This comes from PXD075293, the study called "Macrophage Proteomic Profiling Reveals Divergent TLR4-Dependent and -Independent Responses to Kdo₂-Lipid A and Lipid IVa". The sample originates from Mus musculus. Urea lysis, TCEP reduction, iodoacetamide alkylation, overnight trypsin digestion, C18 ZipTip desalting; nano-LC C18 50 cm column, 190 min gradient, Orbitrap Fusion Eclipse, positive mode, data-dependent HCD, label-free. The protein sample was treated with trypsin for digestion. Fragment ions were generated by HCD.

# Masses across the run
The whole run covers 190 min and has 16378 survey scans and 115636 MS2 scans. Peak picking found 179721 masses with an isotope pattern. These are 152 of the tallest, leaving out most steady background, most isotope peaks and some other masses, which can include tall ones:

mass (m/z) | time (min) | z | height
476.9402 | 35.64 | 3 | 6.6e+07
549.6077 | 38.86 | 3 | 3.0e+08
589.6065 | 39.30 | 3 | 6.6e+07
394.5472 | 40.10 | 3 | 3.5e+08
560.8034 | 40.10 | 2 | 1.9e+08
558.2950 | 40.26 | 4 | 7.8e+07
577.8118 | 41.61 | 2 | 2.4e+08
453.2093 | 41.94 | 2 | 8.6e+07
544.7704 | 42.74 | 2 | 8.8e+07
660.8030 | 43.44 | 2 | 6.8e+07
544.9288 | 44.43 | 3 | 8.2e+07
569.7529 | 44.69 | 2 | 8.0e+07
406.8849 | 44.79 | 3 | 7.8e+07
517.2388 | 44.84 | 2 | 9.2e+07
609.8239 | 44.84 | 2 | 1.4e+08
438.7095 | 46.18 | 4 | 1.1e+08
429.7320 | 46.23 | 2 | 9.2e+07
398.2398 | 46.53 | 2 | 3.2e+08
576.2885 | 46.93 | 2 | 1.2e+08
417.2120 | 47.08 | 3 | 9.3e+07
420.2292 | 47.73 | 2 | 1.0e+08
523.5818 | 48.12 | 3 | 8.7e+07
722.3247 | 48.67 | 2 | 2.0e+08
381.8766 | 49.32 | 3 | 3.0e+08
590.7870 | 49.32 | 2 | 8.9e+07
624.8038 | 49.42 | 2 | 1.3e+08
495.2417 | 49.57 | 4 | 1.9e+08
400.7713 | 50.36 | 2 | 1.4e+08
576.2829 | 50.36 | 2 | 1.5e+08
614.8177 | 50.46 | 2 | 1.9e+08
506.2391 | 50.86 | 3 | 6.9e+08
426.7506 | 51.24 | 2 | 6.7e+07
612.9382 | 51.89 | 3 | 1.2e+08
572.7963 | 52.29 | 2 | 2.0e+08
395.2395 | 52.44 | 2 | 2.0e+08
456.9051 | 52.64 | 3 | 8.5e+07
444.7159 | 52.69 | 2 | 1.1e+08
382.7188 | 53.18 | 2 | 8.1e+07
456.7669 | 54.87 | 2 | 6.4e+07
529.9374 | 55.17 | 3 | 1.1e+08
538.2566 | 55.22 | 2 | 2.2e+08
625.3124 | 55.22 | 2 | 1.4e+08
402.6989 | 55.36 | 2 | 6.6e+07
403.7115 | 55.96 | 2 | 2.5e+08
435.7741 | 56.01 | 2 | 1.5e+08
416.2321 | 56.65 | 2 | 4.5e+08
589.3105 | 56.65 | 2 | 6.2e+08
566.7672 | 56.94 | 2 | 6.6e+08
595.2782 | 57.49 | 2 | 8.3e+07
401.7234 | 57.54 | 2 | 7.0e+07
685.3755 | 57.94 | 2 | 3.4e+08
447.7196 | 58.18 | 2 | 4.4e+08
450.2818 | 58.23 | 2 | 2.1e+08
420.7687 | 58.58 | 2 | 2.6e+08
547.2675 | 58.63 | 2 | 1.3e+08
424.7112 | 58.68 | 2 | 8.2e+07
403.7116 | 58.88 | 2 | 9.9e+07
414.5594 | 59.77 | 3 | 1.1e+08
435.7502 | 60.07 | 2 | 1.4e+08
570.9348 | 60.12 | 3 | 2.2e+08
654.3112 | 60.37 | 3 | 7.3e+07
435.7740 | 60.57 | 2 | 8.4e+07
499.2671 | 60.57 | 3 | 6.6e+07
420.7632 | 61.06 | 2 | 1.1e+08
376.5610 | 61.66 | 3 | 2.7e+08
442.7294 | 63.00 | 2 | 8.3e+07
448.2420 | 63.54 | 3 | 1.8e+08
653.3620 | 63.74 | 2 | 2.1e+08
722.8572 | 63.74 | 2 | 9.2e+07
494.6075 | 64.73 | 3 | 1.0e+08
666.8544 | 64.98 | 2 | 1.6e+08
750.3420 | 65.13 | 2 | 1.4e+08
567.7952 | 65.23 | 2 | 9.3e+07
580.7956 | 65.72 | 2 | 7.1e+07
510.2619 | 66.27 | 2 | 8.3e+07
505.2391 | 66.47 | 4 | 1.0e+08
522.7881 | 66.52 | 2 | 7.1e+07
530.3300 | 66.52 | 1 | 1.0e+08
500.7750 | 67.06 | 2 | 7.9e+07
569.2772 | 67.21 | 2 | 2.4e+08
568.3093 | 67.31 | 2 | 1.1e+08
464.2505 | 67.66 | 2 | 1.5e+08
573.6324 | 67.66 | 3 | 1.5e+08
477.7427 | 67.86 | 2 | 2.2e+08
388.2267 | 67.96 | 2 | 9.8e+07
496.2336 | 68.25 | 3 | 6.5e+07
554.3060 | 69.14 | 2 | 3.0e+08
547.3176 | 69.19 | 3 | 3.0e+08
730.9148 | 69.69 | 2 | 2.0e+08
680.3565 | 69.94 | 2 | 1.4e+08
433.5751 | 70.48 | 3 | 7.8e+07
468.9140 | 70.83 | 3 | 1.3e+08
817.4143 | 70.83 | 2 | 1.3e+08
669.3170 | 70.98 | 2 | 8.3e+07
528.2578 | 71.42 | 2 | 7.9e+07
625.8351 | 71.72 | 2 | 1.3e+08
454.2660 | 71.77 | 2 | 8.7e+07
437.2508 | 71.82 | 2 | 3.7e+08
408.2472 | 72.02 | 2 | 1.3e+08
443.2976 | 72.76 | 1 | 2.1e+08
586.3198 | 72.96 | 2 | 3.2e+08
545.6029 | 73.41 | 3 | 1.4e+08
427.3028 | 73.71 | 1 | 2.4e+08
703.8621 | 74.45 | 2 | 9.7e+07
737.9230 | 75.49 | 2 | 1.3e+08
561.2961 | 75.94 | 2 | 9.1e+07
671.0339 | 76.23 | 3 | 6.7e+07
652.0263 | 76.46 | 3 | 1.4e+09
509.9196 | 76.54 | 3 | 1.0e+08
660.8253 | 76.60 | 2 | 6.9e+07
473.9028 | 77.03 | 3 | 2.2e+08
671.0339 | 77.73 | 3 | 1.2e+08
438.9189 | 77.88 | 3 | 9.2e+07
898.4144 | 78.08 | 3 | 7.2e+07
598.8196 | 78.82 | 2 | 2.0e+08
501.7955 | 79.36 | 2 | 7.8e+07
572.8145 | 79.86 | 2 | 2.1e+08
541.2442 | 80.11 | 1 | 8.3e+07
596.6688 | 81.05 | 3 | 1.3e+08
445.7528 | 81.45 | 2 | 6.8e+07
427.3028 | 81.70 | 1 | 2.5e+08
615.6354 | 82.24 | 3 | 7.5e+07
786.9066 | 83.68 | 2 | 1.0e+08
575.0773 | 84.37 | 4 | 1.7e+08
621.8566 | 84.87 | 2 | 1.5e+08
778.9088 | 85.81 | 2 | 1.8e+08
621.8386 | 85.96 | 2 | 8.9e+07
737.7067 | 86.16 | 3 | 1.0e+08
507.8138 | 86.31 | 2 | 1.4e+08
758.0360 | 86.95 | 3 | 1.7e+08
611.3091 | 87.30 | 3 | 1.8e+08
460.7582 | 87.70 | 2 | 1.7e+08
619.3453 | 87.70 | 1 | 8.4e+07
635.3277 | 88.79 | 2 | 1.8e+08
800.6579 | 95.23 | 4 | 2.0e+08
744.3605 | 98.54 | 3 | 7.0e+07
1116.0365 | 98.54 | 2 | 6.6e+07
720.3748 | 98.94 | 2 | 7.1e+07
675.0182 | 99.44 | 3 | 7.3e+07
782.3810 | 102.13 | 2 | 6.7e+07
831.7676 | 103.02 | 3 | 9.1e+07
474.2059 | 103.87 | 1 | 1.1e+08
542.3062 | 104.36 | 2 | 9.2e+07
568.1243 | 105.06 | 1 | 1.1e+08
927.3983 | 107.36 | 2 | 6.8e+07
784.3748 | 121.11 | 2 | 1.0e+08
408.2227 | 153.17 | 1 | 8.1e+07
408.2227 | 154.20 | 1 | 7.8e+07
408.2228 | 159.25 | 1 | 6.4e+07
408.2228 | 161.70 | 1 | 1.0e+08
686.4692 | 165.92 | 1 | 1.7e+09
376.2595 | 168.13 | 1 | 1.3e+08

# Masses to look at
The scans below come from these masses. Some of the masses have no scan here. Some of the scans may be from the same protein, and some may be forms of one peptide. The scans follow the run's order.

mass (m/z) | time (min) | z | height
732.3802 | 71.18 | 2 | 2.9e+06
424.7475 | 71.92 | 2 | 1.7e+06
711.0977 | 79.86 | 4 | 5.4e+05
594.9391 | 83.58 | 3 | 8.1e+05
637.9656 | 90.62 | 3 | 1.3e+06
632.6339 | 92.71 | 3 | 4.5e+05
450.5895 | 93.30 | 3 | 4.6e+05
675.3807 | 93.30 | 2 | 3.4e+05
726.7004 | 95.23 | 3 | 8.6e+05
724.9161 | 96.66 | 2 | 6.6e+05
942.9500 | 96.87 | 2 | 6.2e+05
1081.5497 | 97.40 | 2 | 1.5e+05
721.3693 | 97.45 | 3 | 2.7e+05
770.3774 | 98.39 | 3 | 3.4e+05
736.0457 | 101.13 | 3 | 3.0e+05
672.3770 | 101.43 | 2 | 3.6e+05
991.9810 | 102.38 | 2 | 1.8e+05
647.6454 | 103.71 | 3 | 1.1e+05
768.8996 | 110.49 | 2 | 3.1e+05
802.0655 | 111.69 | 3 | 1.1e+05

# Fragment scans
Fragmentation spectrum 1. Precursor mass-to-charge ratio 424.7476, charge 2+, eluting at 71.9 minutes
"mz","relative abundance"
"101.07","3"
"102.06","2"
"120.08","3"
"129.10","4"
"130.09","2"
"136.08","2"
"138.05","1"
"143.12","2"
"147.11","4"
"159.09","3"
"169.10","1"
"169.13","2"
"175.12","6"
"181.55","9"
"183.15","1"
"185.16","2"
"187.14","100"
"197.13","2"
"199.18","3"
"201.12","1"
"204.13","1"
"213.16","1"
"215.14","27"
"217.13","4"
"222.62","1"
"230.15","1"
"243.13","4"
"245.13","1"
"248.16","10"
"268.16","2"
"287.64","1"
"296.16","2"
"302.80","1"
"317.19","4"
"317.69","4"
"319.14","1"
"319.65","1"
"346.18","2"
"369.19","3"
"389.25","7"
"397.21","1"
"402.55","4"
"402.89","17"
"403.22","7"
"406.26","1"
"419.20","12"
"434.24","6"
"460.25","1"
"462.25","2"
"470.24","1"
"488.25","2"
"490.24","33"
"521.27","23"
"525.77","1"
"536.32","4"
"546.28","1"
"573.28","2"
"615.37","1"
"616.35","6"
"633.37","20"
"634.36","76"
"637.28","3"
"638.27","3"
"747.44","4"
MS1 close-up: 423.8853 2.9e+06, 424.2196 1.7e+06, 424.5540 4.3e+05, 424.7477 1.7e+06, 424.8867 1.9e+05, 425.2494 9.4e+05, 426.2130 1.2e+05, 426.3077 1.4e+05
Labelled peaks:
| m/z | ion |
|---|---|
| 129.10 | y1-H2O |
| 130.09 | y1-NH3 |
| 147.11 | y1 |
| 159.09 | immonium W |
| 187.14 | a2 |
| 197.13 | b2-H2O |
| 201.12 | IS internal |
| 215.14 | b2 |
| 230.15 | y2-H2O |
| 248.16 | y2 |
| 434.24 | y3 |
| 488.25 | ISWT internal |
| 521.27 | y4 |
| 616.35 | y5-H2O |
| 634.36 | y5 |
| 747.44 | y6 |
Best match: TLISWTK (confidence 0.99)

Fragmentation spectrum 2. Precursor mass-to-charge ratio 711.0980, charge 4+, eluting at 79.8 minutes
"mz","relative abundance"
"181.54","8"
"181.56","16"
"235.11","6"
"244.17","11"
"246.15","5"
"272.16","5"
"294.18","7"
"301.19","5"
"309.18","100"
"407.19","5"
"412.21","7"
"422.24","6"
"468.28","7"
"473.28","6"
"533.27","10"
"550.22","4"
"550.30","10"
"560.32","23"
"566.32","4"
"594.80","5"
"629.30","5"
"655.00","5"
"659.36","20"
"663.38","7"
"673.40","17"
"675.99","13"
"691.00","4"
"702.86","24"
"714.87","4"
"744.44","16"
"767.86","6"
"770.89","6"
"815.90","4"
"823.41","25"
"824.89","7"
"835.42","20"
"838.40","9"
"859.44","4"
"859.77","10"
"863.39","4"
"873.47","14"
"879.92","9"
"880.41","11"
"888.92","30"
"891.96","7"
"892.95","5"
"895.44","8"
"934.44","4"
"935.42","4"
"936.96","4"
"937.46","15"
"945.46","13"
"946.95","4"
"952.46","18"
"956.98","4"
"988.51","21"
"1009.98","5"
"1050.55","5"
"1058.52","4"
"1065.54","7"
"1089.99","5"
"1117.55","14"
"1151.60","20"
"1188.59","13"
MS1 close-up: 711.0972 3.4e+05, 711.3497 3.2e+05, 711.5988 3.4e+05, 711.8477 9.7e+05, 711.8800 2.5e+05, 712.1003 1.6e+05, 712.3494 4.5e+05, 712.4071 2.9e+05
Labelled peaks:
| m/z | ion |
|---|---|
| 294.18 | y2 |
| 412.21 | y6++ |
| 422.24 | y3 |
| 533.27 | y8++ |
| 550.30 | y4 |
| 663.38 | y5 |
| 767.86 | b15++ |
| 823.41 | y6 |
| 879.92 | b17-H2O++ |
| 880.41 | b17-NH3++ |
| 888.92 | b17++ |
| 934.44 | y7-H2O |
| 945.46 | b18++ |
| 952.46 | y7 |
| 1009.98 | b19++ |
| 1065.54 | y8 |
| 1089.99 | b20++ |
Best match: ASVC(cam)PHEGVP(ox)RPSGSLELEC(cam)LQQFK (confidence 0.10); or ASVC(cam)PHEGVPRP(ox)SGSLELEC(cam)LQQFK (confidence 0.10); or ASVC(cam)P(ox)HEGVPRPSGSLELEC(cam)LQQFK (confidence 0.10); or ASVC(cam)PH(ox)EGVPRPSGSLELEC(cam)LQQFK (confidence 0.10)
The fragments leave the site open.

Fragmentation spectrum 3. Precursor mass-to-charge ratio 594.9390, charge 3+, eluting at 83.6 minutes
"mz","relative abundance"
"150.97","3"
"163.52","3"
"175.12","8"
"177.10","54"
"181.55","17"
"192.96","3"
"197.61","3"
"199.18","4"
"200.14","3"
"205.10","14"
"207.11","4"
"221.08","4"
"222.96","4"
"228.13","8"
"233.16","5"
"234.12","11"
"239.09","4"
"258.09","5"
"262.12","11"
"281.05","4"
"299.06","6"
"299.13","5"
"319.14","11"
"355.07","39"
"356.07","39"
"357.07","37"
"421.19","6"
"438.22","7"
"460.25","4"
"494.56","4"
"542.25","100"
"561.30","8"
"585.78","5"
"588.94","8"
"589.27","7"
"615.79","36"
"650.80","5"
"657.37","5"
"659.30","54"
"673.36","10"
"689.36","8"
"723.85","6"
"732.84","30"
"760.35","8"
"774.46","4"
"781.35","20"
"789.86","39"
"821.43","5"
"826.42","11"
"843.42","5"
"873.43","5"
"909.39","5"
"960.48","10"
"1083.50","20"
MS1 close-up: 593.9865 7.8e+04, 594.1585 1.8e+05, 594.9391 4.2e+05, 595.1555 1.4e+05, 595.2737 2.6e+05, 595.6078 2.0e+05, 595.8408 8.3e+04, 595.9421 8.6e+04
Labelled peaks:
| m/z | ion |
|---|---|
| 175.12 | y1 |
| 177.10 | a2 |
| 205.10 | b2 |
| 234.12 | FN-CO internal |
| 258.09 | PC(cam) internal |
| 262.12 | FN internal |
| 319.14 | b3 |
| 542.25 | y9++ |
| 561.30 | y5 |
| 588.94 | precursor-H2O+++ |
| 589.27 | precursor-NH3+++ |
| 615.79 | y10++ |
| 659.30 | y11++ |
| 689.36 | y6 |
| 732.84 | y12++ |
| 781.35 | y13-NH3++ |
| 789.86 | y13++ |
| 826.42 | y7 |
| 1083.50 | y9 |
Best match: GFNFSFPC(cam)HQTGLDR (confidence 0.99)

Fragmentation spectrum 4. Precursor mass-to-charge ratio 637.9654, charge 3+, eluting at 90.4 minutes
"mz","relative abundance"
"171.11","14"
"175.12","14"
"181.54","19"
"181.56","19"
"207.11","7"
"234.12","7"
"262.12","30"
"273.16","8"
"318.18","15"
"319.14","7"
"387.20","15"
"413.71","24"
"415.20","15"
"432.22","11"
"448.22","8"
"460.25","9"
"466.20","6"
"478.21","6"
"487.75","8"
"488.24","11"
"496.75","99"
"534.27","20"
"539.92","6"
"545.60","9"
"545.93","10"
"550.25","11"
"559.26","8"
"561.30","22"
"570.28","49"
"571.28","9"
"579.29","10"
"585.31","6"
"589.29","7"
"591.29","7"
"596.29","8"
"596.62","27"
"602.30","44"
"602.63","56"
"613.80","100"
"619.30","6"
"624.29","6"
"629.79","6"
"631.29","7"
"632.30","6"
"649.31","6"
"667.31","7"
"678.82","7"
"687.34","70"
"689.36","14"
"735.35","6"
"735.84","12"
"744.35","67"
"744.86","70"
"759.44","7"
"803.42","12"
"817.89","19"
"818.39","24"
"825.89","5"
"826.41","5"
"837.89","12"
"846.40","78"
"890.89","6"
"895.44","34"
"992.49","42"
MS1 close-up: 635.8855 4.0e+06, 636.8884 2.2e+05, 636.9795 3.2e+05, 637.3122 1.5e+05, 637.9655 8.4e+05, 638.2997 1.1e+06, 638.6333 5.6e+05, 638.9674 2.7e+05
Labelled peaks:
| m/z | ion |
|---|---|
| 171.11 | b2 |
| 175.12 | y1 |
| 318.18 | b3 |
| 413.71 | y7++ |
| 415.20 | b4-NH3 |
| 432.22 | b4 |
| 460.25 | y4 |
| 550.25 | y9++ |
| 561.30 | y5 |
| 579.29 | b5 |
| 667.31 | y11++ |
| 689.36 | y6 |
| 826.41 | y7 |
Best match: LGFNFSFP(ox)C(cam)HQTGLDR (confidence 0.40)

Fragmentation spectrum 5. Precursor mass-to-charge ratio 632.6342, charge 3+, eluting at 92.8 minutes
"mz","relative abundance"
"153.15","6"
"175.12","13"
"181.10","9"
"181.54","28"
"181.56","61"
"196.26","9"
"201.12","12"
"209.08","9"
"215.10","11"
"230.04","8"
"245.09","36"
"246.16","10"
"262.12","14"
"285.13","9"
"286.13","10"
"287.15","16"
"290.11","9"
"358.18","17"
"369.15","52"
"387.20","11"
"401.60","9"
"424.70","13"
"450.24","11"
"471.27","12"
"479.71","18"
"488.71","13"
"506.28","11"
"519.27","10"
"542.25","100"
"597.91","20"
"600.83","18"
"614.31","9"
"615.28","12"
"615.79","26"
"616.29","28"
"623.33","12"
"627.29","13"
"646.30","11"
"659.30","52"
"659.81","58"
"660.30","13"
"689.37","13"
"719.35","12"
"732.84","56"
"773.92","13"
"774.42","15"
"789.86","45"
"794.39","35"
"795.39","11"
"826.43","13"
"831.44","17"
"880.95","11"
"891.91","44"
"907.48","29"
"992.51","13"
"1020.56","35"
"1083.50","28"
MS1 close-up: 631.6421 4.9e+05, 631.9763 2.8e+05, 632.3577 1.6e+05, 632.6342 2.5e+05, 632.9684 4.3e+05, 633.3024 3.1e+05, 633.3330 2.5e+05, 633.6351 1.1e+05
Compared with scan 3, this peptide measures about 113.09 Da heavier. Recurring here: scan 3's y1, y9, y9++, y10++, y11++, y12++ and y13++.
Labelled peaks:
| m/z | ion |
|---|---|
| 175.12 | y1 |
| 542.25 | y9++ |
| 615.79 | y10++ |
| 616.29 | y10++ iso1 |
| 659.30 | y11++ |
| 659.81 | y11++ iso1 |
| 732.84 | y12++ |
| 789.86 | y13++ |
| 795.39 | b7-H2O |
| 891.91 | y15++ |
| 1083.50 | y9 |
Best match: LGFNFSFPC(cam)HQTGLDR (confidence 0.99)

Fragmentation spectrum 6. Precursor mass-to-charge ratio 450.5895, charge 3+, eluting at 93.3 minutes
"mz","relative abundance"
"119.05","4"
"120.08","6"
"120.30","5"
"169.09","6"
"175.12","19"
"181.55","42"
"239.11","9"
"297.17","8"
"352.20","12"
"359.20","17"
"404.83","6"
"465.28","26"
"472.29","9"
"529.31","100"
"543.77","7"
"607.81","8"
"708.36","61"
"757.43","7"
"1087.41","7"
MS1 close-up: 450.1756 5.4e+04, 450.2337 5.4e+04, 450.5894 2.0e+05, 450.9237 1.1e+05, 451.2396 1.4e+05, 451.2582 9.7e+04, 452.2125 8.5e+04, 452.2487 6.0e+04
Labelled peaks:
| m/z | ion |
|---|---|
| 175.12 | y1 |
| 239.11 | b2 |
| 297.17 | b5++ |
| 352.20 | b3 |
| 359.20 | y3 |
| 465.28 | b4 |
| 472.29 | y4 |
| 529.31 | y5 |
| 708.36 | b6 |
Best match: HTILQDLGLSPR (confidence 0.99)

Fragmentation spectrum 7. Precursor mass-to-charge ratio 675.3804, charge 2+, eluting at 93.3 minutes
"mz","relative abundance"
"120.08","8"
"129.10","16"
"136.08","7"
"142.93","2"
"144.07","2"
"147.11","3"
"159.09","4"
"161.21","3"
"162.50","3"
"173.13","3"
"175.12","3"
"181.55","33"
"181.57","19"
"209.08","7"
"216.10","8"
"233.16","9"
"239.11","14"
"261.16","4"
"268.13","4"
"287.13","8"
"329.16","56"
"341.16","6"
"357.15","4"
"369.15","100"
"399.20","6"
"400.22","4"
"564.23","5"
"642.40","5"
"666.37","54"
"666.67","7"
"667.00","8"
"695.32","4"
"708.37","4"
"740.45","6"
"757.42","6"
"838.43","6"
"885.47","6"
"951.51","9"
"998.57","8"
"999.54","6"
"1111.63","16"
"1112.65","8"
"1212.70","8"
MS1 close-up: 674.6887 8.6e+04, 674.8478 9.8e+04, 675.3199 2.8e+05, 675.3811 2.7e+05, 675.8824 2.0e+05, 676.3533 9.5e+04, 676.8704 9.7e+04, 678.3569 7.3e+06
Same neutral mass as scan 6, at another charge and at about the same time. Shared peaks include scan 6's b2, b6 and y1.
Labelled peaks:
| m/z | ion |
|---|---|
| 175.12 | y1 |
| 239.11 | b2 |
| 642.40 | y6 |
| 666.37 | precursor-H2O++ |
| 708.37 | b6 |
| 757.42 | y7 |
| 885.47 | y8 |
| 998.57 | y9 |
| 1111.63 | y10 |
| 1212.70 | y11 |
Best match: HTILQDLGLSPR (confidence 0.99)

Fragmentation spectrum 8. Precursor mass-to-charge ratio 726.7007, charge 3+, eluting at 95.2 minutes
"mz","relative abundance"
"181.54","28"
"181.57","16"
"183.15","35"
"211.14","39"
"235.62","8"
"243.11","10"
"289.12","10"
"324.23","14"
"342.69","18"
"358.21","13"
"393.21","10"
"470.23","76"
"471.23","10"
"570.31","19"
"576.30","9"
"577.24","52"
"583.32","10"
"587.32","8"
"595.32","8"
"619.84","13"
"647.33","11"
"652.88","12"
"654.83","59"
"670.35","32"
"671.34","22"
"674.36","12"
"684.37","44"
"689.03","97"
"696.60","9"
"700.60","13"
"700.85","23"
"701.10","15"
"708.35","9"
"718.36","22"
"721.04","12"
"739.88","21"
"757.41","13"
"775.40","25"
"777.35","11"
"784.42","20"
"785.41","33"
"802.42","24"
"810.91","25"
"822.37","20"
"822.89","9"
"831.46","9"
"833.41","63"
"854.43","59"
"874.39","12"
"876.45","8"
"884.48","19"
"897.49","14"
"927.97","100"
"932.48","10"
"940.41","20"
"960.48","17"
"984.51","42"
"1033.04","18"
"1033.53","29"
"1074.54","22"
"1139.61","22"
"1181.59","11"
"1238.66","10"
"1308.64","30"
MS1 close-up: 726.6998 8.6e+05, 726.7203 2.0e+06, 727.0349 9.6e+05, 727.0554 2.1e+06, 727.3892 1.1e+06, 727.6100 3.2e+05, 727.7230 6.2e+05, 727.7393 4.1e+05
Labelled peaks:
| m/z | ion |
|---|---|
| 289.12 | y4++ |
| 577.24 | y4 |
| 671.34 | b7 |
| 721.04 | precursor-NH3+++ |
| 777.35 | y6 |
| 784.42 | b8 |
| 897.49 | b9 |
| 940.41 | y7 |
| 1139.61 | b11 |
| 1238.66 | b12 |
Best match: VAEGSVQIINQVYSIP(ox)EC(cam)R (confidence 0.40)

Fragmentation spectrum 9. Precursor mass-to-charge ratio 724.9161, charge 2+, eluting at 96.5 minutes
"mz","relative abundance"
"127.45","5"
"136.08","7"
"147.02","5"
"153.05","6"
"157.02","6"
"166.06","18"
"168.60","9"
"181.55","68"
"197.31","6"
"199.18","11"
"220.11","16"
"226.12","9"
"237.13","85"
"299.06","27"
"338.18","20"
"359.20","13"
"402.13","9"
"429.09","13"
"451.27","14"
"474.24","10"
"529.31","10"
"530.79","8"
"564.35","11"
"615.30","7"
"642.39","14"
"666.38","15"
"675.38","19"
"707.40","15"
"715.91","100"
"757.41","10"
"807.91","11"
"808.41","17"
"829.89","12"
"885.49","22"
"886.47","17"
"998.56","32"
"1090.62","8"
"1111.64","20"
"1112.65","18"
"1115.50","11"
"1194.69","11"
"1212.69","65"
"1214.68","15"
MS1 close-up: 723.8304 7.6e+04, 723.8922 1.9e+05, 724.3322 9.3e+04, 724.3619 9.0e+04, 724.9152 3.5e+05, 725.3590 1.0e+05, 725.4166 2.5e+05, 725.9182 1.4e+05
Compared with scan 6, the neutral mass is about 99.07 Da heavier. Shared peaks include that scan's y3 and y5. Shifted by that mass: that scan's b2 to 338.18 (b3 here), b3 to 451.27 (b4 here), b4 to 564.35 (b5 here).
Labelled peaks:
| m/z | ion |
|---|---|
| 237.13 | b2 |
| 338.18 | b3 |
| 359.20 | y3 |
| 451.27 | b4 |
| 529.31 | y5 |
| 564.35 | b5 |
| 642.39 | y6 |
| 666.38 | y12-H2O++ |
| 675.38 | y12++ |
| 715.91 | precursor-H2O++ |
| 757.41 | y7 |
| 885.49 | y8 |
| 998.56 | y9 |
| 1090.62 | b10 |
| 1111.64 | y10 |
| 1194.69 | y11-H2O |
| 1212.69 | y11 |
Best match: VHTILQDLGLSPR (confidence 0.99)

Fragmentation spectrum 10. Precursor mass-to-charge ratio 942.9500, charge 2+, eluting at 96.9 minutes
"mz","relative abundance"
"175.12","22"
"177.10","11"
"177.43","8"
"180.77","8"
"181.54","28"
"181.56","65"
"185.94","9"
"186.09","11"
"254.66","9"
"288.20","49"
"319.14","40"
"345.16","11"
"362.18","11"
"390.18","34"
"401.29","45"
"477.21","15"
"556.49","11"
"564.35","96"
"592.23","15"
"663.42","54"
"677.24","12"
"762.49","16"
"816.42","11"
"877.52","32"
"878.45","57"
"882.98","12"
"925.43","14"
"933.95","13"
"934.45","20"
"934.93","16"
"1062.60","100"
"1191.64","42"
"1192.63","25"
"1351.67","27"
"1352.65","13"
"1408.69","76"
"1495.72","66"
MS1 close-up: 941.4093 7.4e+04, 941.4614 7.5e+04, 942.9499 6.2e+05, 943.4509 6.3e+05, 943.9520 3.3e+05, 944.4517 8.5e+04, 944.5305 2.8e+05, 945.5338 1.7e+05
Labelled peaks:
| m/z | ion |
|---|---|
| 175.12 | y1 |
| 177.10 | a2 |
| 186.09 | NA internal |
| 288.20 | y2 |
| 319.14 | b3 |
| 362.18 | a4 |
| 390.18 | b4 |
| 401.29 | y3 |
| 477.21 | b5 |
| 564.35 | y4 |
| 663.42 | y5 |
| 677.24 | b7-NH3 |
| 762.49 | y6 |
| 877.52 | y7 |
| 933.95 | precursor-H2O++ |
| 934.45 | precursor-H2O++ iso1 |
| 1062.60 | y9 |
| 1191.64 | y10 |
| 1351.67 | y11 |
| 1408.69 | y12 |
| 1495.72 | y13 |
Best match: GFNASGC(cam)EGQDVVYLLR (confidence 0.99)

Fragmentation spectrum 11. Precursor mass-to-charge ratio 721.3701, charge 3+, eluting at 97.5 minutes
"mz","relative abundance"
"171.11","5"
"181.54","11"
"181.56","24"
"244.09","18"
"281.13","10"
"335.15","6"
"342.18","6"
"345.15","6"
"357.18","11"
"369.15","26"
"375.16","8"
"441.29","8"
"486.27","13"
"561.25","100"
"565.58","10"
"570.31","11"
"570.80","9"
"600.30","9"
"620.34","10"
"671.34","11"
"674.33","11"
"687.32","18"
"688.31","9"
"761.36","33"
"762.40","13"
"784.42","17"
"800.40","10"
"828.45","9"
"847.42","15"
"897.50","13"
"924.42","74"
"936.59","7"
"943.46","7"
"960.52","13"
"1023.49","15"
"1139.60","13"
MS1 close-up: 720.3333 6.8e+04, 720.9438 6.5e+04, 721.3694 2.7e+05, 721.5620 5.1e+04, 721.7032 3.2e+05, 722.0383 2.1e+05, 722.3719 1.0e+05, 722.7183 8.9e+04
Labelled peaks:
| m/z | ion |
|---|---|
| 171.11 | b2 |
| 281.13 | y4++ |
| 335.15 | y2 |
| 342.18 | NQV internal |
| 357.18 | b4 |
| 561.25 | y4 |
| 671.34 | b7 |
| 674.33 | y5 |
| 761.36 | y6 |
| 784.42 | b8 |
| 897.50 | b9 |
| 924.42 | y7 |
| 1023.49 | y8 |
| 1139.60 | b11 |
Best match: VAEGSVQIINQVYSIPEC(cam)R (confidence 0.99)

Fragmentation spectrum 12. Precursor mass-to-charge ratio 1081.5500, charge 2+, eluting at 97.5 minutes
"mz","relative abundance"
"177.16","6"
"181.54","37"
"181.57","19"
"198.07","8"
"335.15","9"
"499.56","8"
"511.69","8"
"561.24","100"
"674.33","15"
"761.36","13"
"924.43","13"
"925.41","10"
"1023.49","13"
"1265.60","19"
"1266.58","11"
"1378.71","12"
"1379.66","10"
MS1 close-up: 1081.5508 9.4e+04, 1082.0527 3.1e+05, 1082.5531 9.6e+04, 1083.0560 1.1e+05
Same neutral mass as scan 11, at another charge and at about the same time. Recurring here: that scan's y2, y4, y5, y6, y7 and y8.
Labelled peaks:
| m/z | ion |
|---|---|
| 335.15 | y2 |
| 561.24 | y4 |
| 674.33 | y5 |
| 761.36 | y6 |
| 924.43 | y7 |
| 1023.49 | y8 |
| 1265.60 | y10 |
Best match: VAEGSVQIINQVYSIPEC(cam)R (confidence 0.90)

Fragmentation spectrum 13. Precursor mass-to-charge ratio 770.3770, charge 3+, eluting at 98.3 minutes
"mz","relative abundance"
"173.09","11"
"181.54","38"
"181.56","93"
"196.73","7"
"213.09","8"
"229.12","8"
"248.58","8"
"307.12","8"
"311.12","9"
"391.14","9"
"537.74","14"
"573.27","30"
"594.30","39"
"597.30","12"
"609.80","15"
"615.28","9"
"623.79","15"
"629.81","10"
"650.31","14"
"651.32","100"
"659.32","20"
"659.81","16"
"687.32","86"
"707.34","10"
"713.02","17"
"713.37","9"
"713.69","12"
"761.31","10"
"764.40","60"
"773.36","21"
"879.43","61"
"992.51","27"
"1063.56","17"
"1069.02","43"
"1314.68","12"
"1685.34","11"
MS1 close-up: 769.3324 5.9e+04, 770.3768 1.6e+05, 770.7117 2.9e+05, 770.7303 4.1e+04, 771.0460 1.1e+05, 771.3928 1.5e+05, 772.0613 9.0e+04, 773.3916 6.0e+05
Labelled peaks:
| m/z | ion |
|---|---|
| 173.09 | b2 |
| 213.09 | PD internal |
| 229.12 | LD internal |
| 594.30 | y5 |
| 615.28 | b12-NH3++ |
| 623.79 | b12++ |
| 650.31 | b13-H2O++ |
| 651.32 | y6 |
| 659.32 | b13++ |
| 707.34 | b14-NH3++ |
| 713.02 | y20+++ |
| 764.40 | y7 |
| 773.36 | b15++ |
| 879.43 | y8 |
| 992.51 | y9 |
| 1063.56 | y10 |
| 1069.02 | y20++ |
Best match: ATPDGSERGDFLALDLGGTNFR (confidence 0.90)

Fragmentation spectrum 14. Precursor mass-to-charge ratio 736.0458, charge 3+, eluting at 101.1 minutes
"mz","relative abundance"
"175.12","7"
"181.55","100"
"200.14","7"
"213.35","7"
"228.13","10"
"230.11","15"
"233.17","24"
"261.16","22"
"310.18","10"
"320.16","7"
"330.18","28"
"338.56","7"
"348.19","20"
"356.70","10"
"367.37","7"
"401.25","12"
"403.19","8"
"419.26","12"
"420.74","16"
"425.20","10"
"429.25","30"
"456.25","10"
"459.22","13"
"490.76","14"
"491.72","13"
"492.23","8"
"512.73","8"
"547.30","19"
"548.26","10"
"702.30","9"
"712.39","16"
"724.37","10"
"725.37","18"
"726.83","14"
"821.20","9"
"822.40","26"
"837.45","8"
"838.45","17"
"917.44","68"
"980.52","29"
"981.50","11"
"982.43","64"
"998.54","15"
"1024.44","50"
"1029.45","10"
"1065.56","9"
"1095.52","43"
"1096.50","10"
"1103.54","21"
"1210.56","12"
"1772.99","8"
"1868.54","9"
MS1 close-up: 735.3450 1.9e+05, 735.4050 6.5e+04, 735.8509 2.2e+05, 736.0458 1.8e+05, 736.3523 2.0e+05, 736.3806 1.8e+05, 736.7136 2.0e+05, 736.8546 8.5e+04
Labelled peaks:
| m/z | ion |
|---|---|
| 230.11 | b2 |
| 403.19 | y7-NH3++ |
| 491.72 | y8++ |
| 548.26 | y9++ |
| 712.39 | b6 |
| 822.40 | y7 |
| 980.52 | b9-H2O |
| 981.50 | b9-NH3 |
| 982.43 | y8 |
| 998.54 | b9 |
| 1095.52 | y9 |
Best match: TQLQQIQASLLC(cam)SM(ox)EQALK (confidence 0.90)

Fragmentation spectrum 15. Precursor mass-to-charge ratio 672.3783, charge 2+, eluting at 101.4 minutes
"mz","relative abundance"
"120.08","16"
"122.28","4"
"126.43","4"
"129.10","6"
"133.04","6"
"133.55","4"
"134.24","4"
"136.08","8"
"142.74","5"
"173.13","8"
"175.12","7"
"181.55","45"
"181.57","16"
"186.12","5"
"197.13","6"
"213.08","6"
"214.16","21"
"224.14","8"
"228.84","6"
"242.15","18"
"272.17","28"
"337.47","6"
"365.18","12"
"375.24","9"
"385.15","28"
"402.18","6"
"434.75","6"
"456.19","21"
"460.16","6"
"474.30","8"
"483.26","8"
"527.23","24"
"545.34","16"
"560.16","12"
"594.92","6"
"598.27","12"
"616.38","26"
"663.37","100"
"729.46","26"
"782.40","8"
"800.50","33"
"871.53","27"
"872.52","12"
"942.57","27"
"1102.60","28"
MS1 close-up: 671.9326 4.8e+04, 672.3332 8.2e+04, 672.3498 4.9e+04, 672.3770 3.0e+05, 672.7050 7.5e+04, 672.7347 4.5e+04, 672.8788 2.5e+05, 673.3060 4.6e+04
Labelled peaks:
| m/z | ion |
|---|---|
| 133.04 | immonium C(cam) |
| 175.12 | y1 |
| 214.16 | a2 |
| 224.14 | b2-H2O |
| 242.15 | b2 |
| 375.24 | y3 |
| 385.15 | b3-NH3 |
| 402.18 | b3 |
| 456.19 | b4-NH3 |
| 474.30 | y4 |
| 527.23 | b5-NH3 |
| 545.34 | y5 |
| 616.38 | y6 |
| 663.37 | precursor-H2O++ |
| 729.46 | y7 |
| 800.50 | y8 |
| 871.53 | y9 |
| 942.57 | y10 |
| 1102.60 | y11 |
Best match: QLC(cam)AAALAAVLSR (confidence 0.99)

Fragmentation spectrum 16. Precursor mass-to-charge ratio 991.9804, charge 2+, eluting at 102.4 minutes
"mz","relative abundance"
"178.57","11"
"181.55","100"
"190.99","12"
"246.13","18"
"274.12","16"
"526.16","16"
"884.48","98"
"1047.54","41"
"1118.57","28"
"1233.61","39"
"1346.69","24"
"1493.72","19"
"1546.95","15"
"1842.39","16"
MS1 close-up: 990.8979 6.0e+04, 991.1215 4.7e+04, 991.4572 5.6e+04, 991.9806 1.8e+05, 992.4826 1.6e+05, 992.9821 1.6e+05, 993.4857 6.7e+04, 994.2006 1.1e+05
Labelled peaks:
| m/z | ion |
|---|---|
| 246.13 | a2 |
| 274.12 | b2 |
| 884.48 | y8 |
| 1047.54 | y9 |
| 1118.57 | y10 |
| 1233.61 | y11 |
| 1346.69 | y12 |
Best match: C(cam)LSEFLDAYPVENQGLK (confidence 0.90)

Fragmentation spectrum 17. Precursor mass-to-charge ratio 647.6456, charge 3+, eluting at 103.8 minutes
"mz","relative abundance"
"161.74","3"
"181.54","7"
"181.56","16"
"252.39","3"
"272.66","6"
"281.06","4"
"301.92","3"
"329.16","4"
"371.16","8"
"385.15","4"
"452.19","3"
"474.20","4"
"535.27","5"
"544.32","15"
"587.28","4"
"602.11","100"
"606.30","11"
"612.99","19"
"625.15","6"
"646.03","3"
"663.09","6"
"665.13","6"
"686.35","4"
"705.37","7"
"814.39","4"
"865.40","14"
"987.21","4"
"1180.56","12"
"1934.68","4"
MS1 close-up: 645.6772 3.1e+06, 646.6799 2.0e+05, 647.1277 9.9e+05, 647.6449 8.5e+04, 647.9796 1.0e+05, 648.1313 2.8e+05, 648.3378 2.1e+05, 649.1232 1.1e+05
Labelled peaks:
| m/z | ion |
|---|---|
| 535.27 | y4 |
| 587.28 | b6 |
| 606.30 | y5 |
| 686.35 | b7 |
| 705.37 | y6 |
| 814.39 | b8 |
| 865.40 | y7 |
Best match: ASDAELVQYVC(cam)VAVC(cam)TR (confidence 0.90)

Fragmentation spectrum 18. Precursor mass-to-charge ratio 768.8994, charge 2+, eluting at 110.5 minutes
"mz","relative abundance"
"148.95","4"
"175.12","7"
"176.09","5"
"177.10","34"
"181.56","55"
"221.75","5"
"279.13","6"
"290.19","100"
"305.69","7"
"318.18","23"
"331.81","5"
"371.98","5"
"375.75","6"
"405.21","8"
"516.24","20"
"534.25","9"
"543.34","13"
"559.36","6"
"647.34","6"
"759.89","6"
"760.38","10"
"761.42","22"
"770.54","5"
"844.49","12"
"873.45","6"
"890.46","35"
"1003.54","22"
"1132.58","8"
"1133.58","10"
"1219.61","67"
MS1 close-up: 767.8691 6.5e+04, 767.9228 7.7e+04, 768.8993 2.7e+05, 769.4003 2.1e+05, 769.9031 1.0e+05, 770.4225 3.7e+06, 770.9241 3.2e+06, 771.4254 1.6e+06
Labelled peaks:
| m/z | ion |
|---|---|
| 175.12 | y1 |
| 177.10 | a1 |
| 290.19 | a2 |
| 318.18 | b2 |
| 405.21 | b3 |
| 516.24 | b4-H2O |
| 534.25 | b4 |
| 559.36 | y5 |
| 647.34 | b5 |
| 759.89 | precursor-H2O++ |
| 760.38 | precursor-NH3++ |
| 761.42 | y7 |
| 890.46 | y8 |
| 1003.54 | y9 |
| 1132.58 | y10 |
| 1133.58 | y10 iso1 |
| 1219.61 | y11 |
Best match: (cam)-FLSEIESDSLALR (confidence 0.70)

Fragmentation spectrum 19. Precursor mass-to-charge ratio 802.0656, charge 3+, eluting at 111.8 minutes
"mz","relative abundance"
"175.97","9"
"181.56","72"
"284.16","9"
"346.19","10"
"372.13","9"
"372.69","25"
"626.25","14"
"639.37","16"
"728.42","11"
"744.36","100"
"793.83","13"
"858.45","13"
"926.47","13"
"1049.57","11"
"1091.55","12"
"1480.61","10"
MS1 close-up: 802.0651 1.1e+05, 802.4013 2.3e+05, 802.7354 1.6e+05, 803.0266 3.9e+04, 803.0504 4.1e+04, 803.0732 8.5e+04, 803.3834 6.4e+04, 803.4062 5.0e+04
Labelled peaks:
| m/z | ion |
|---|---|
| 346.19 | y4 |
| 372.13 | PNC(cam) internal |
| 372.69 | y8++ |
| 639.37 | b6-H2O |
| 728.42 | b7 |
| 744.36 | y8 |
| 1091.55 | y11 |
Best match: ETVTLLAPNC(cam)DVSFIPSVDGGGR (confidence 0.60)

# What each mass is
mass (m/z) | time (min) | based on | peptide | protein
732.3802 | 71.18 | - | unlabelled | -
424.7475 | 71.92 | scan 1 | TLISWTK | Hk3
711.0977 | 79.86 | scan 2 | ASVC(cam)PHEGVP(ox)RPSGSLELEC(cam)LQQFK (only a guess) | Hk3, if the peptide is right
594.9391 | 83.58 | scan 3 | GFNFSFPC(cam)HQTGLDR | Hk3
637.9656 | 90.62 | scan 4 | LGFNFSFP(ox)C(cam)HQTGLDR (only a guess) | Hk3, if the peptide is right
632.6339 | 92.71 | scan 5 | LGFNFSFPC(cam)HQTGLDR | Hk3
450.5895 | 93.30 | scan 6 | HTILQDLGLSPR | Hk3
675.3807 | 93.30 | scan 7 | HTILQDLGLSPR | Hk3
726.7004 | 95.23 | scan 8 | VAEGSVQIINQVYSIP(ox)EC(cam)R (only a guess) | Hk3, if the peptide is right
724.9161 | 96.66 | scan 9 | VHTILQDLGLSPR | Hk3
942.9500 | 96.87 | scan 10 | GFNASGC(cam)EGQDVVYLLR | Hk3
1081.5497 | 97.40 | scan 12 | VAEGSVQIINQVYSIPEC(cam)R | Hk3
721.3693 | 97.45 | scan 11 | VAEGSVQIINQVYSIPEC(cam)R | Hk3
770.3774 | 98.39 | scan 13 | ATPDGSERGDFLALDLGGTNFR | Hk3
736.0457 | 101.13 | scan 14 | TQLQQIQASLLC(cam)SM(ox)EQALK | Hk3
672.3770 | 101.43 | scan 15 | QLC(cam)AAALAAVLSR | Hk3
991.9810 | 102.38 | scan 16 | C(cam)LSEFLDAYPVENQGLK | Hk3
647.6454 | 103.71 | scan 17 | ASDAELVQYVC(cam)VAVC(cam)TR | Hk3
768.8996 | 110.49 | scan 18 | (cam)-FLSEIESDSLALR (uncertain) | Hk3, if the peptide is right
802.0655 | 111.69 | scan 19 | ETVTLLAPNC(cam)DVSFIPSVDGGGR (uncertain) | Hk3, if the peptide is right

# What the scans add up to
- Scans 1, 3, 5, 6, 7, 9, 10, 11, 12, 13, 14, 15, 16 and 17: 12 peptides of Hexokinase-3 (Hk3, Q3TRM8). These scans cover residues 43-61, 144-176, 178-184, 363-392, 395-407, 526-547, 553-571 and 627-643 of its 922 residues. Scans 2, 4, 8, 18 and 19 may belong here too.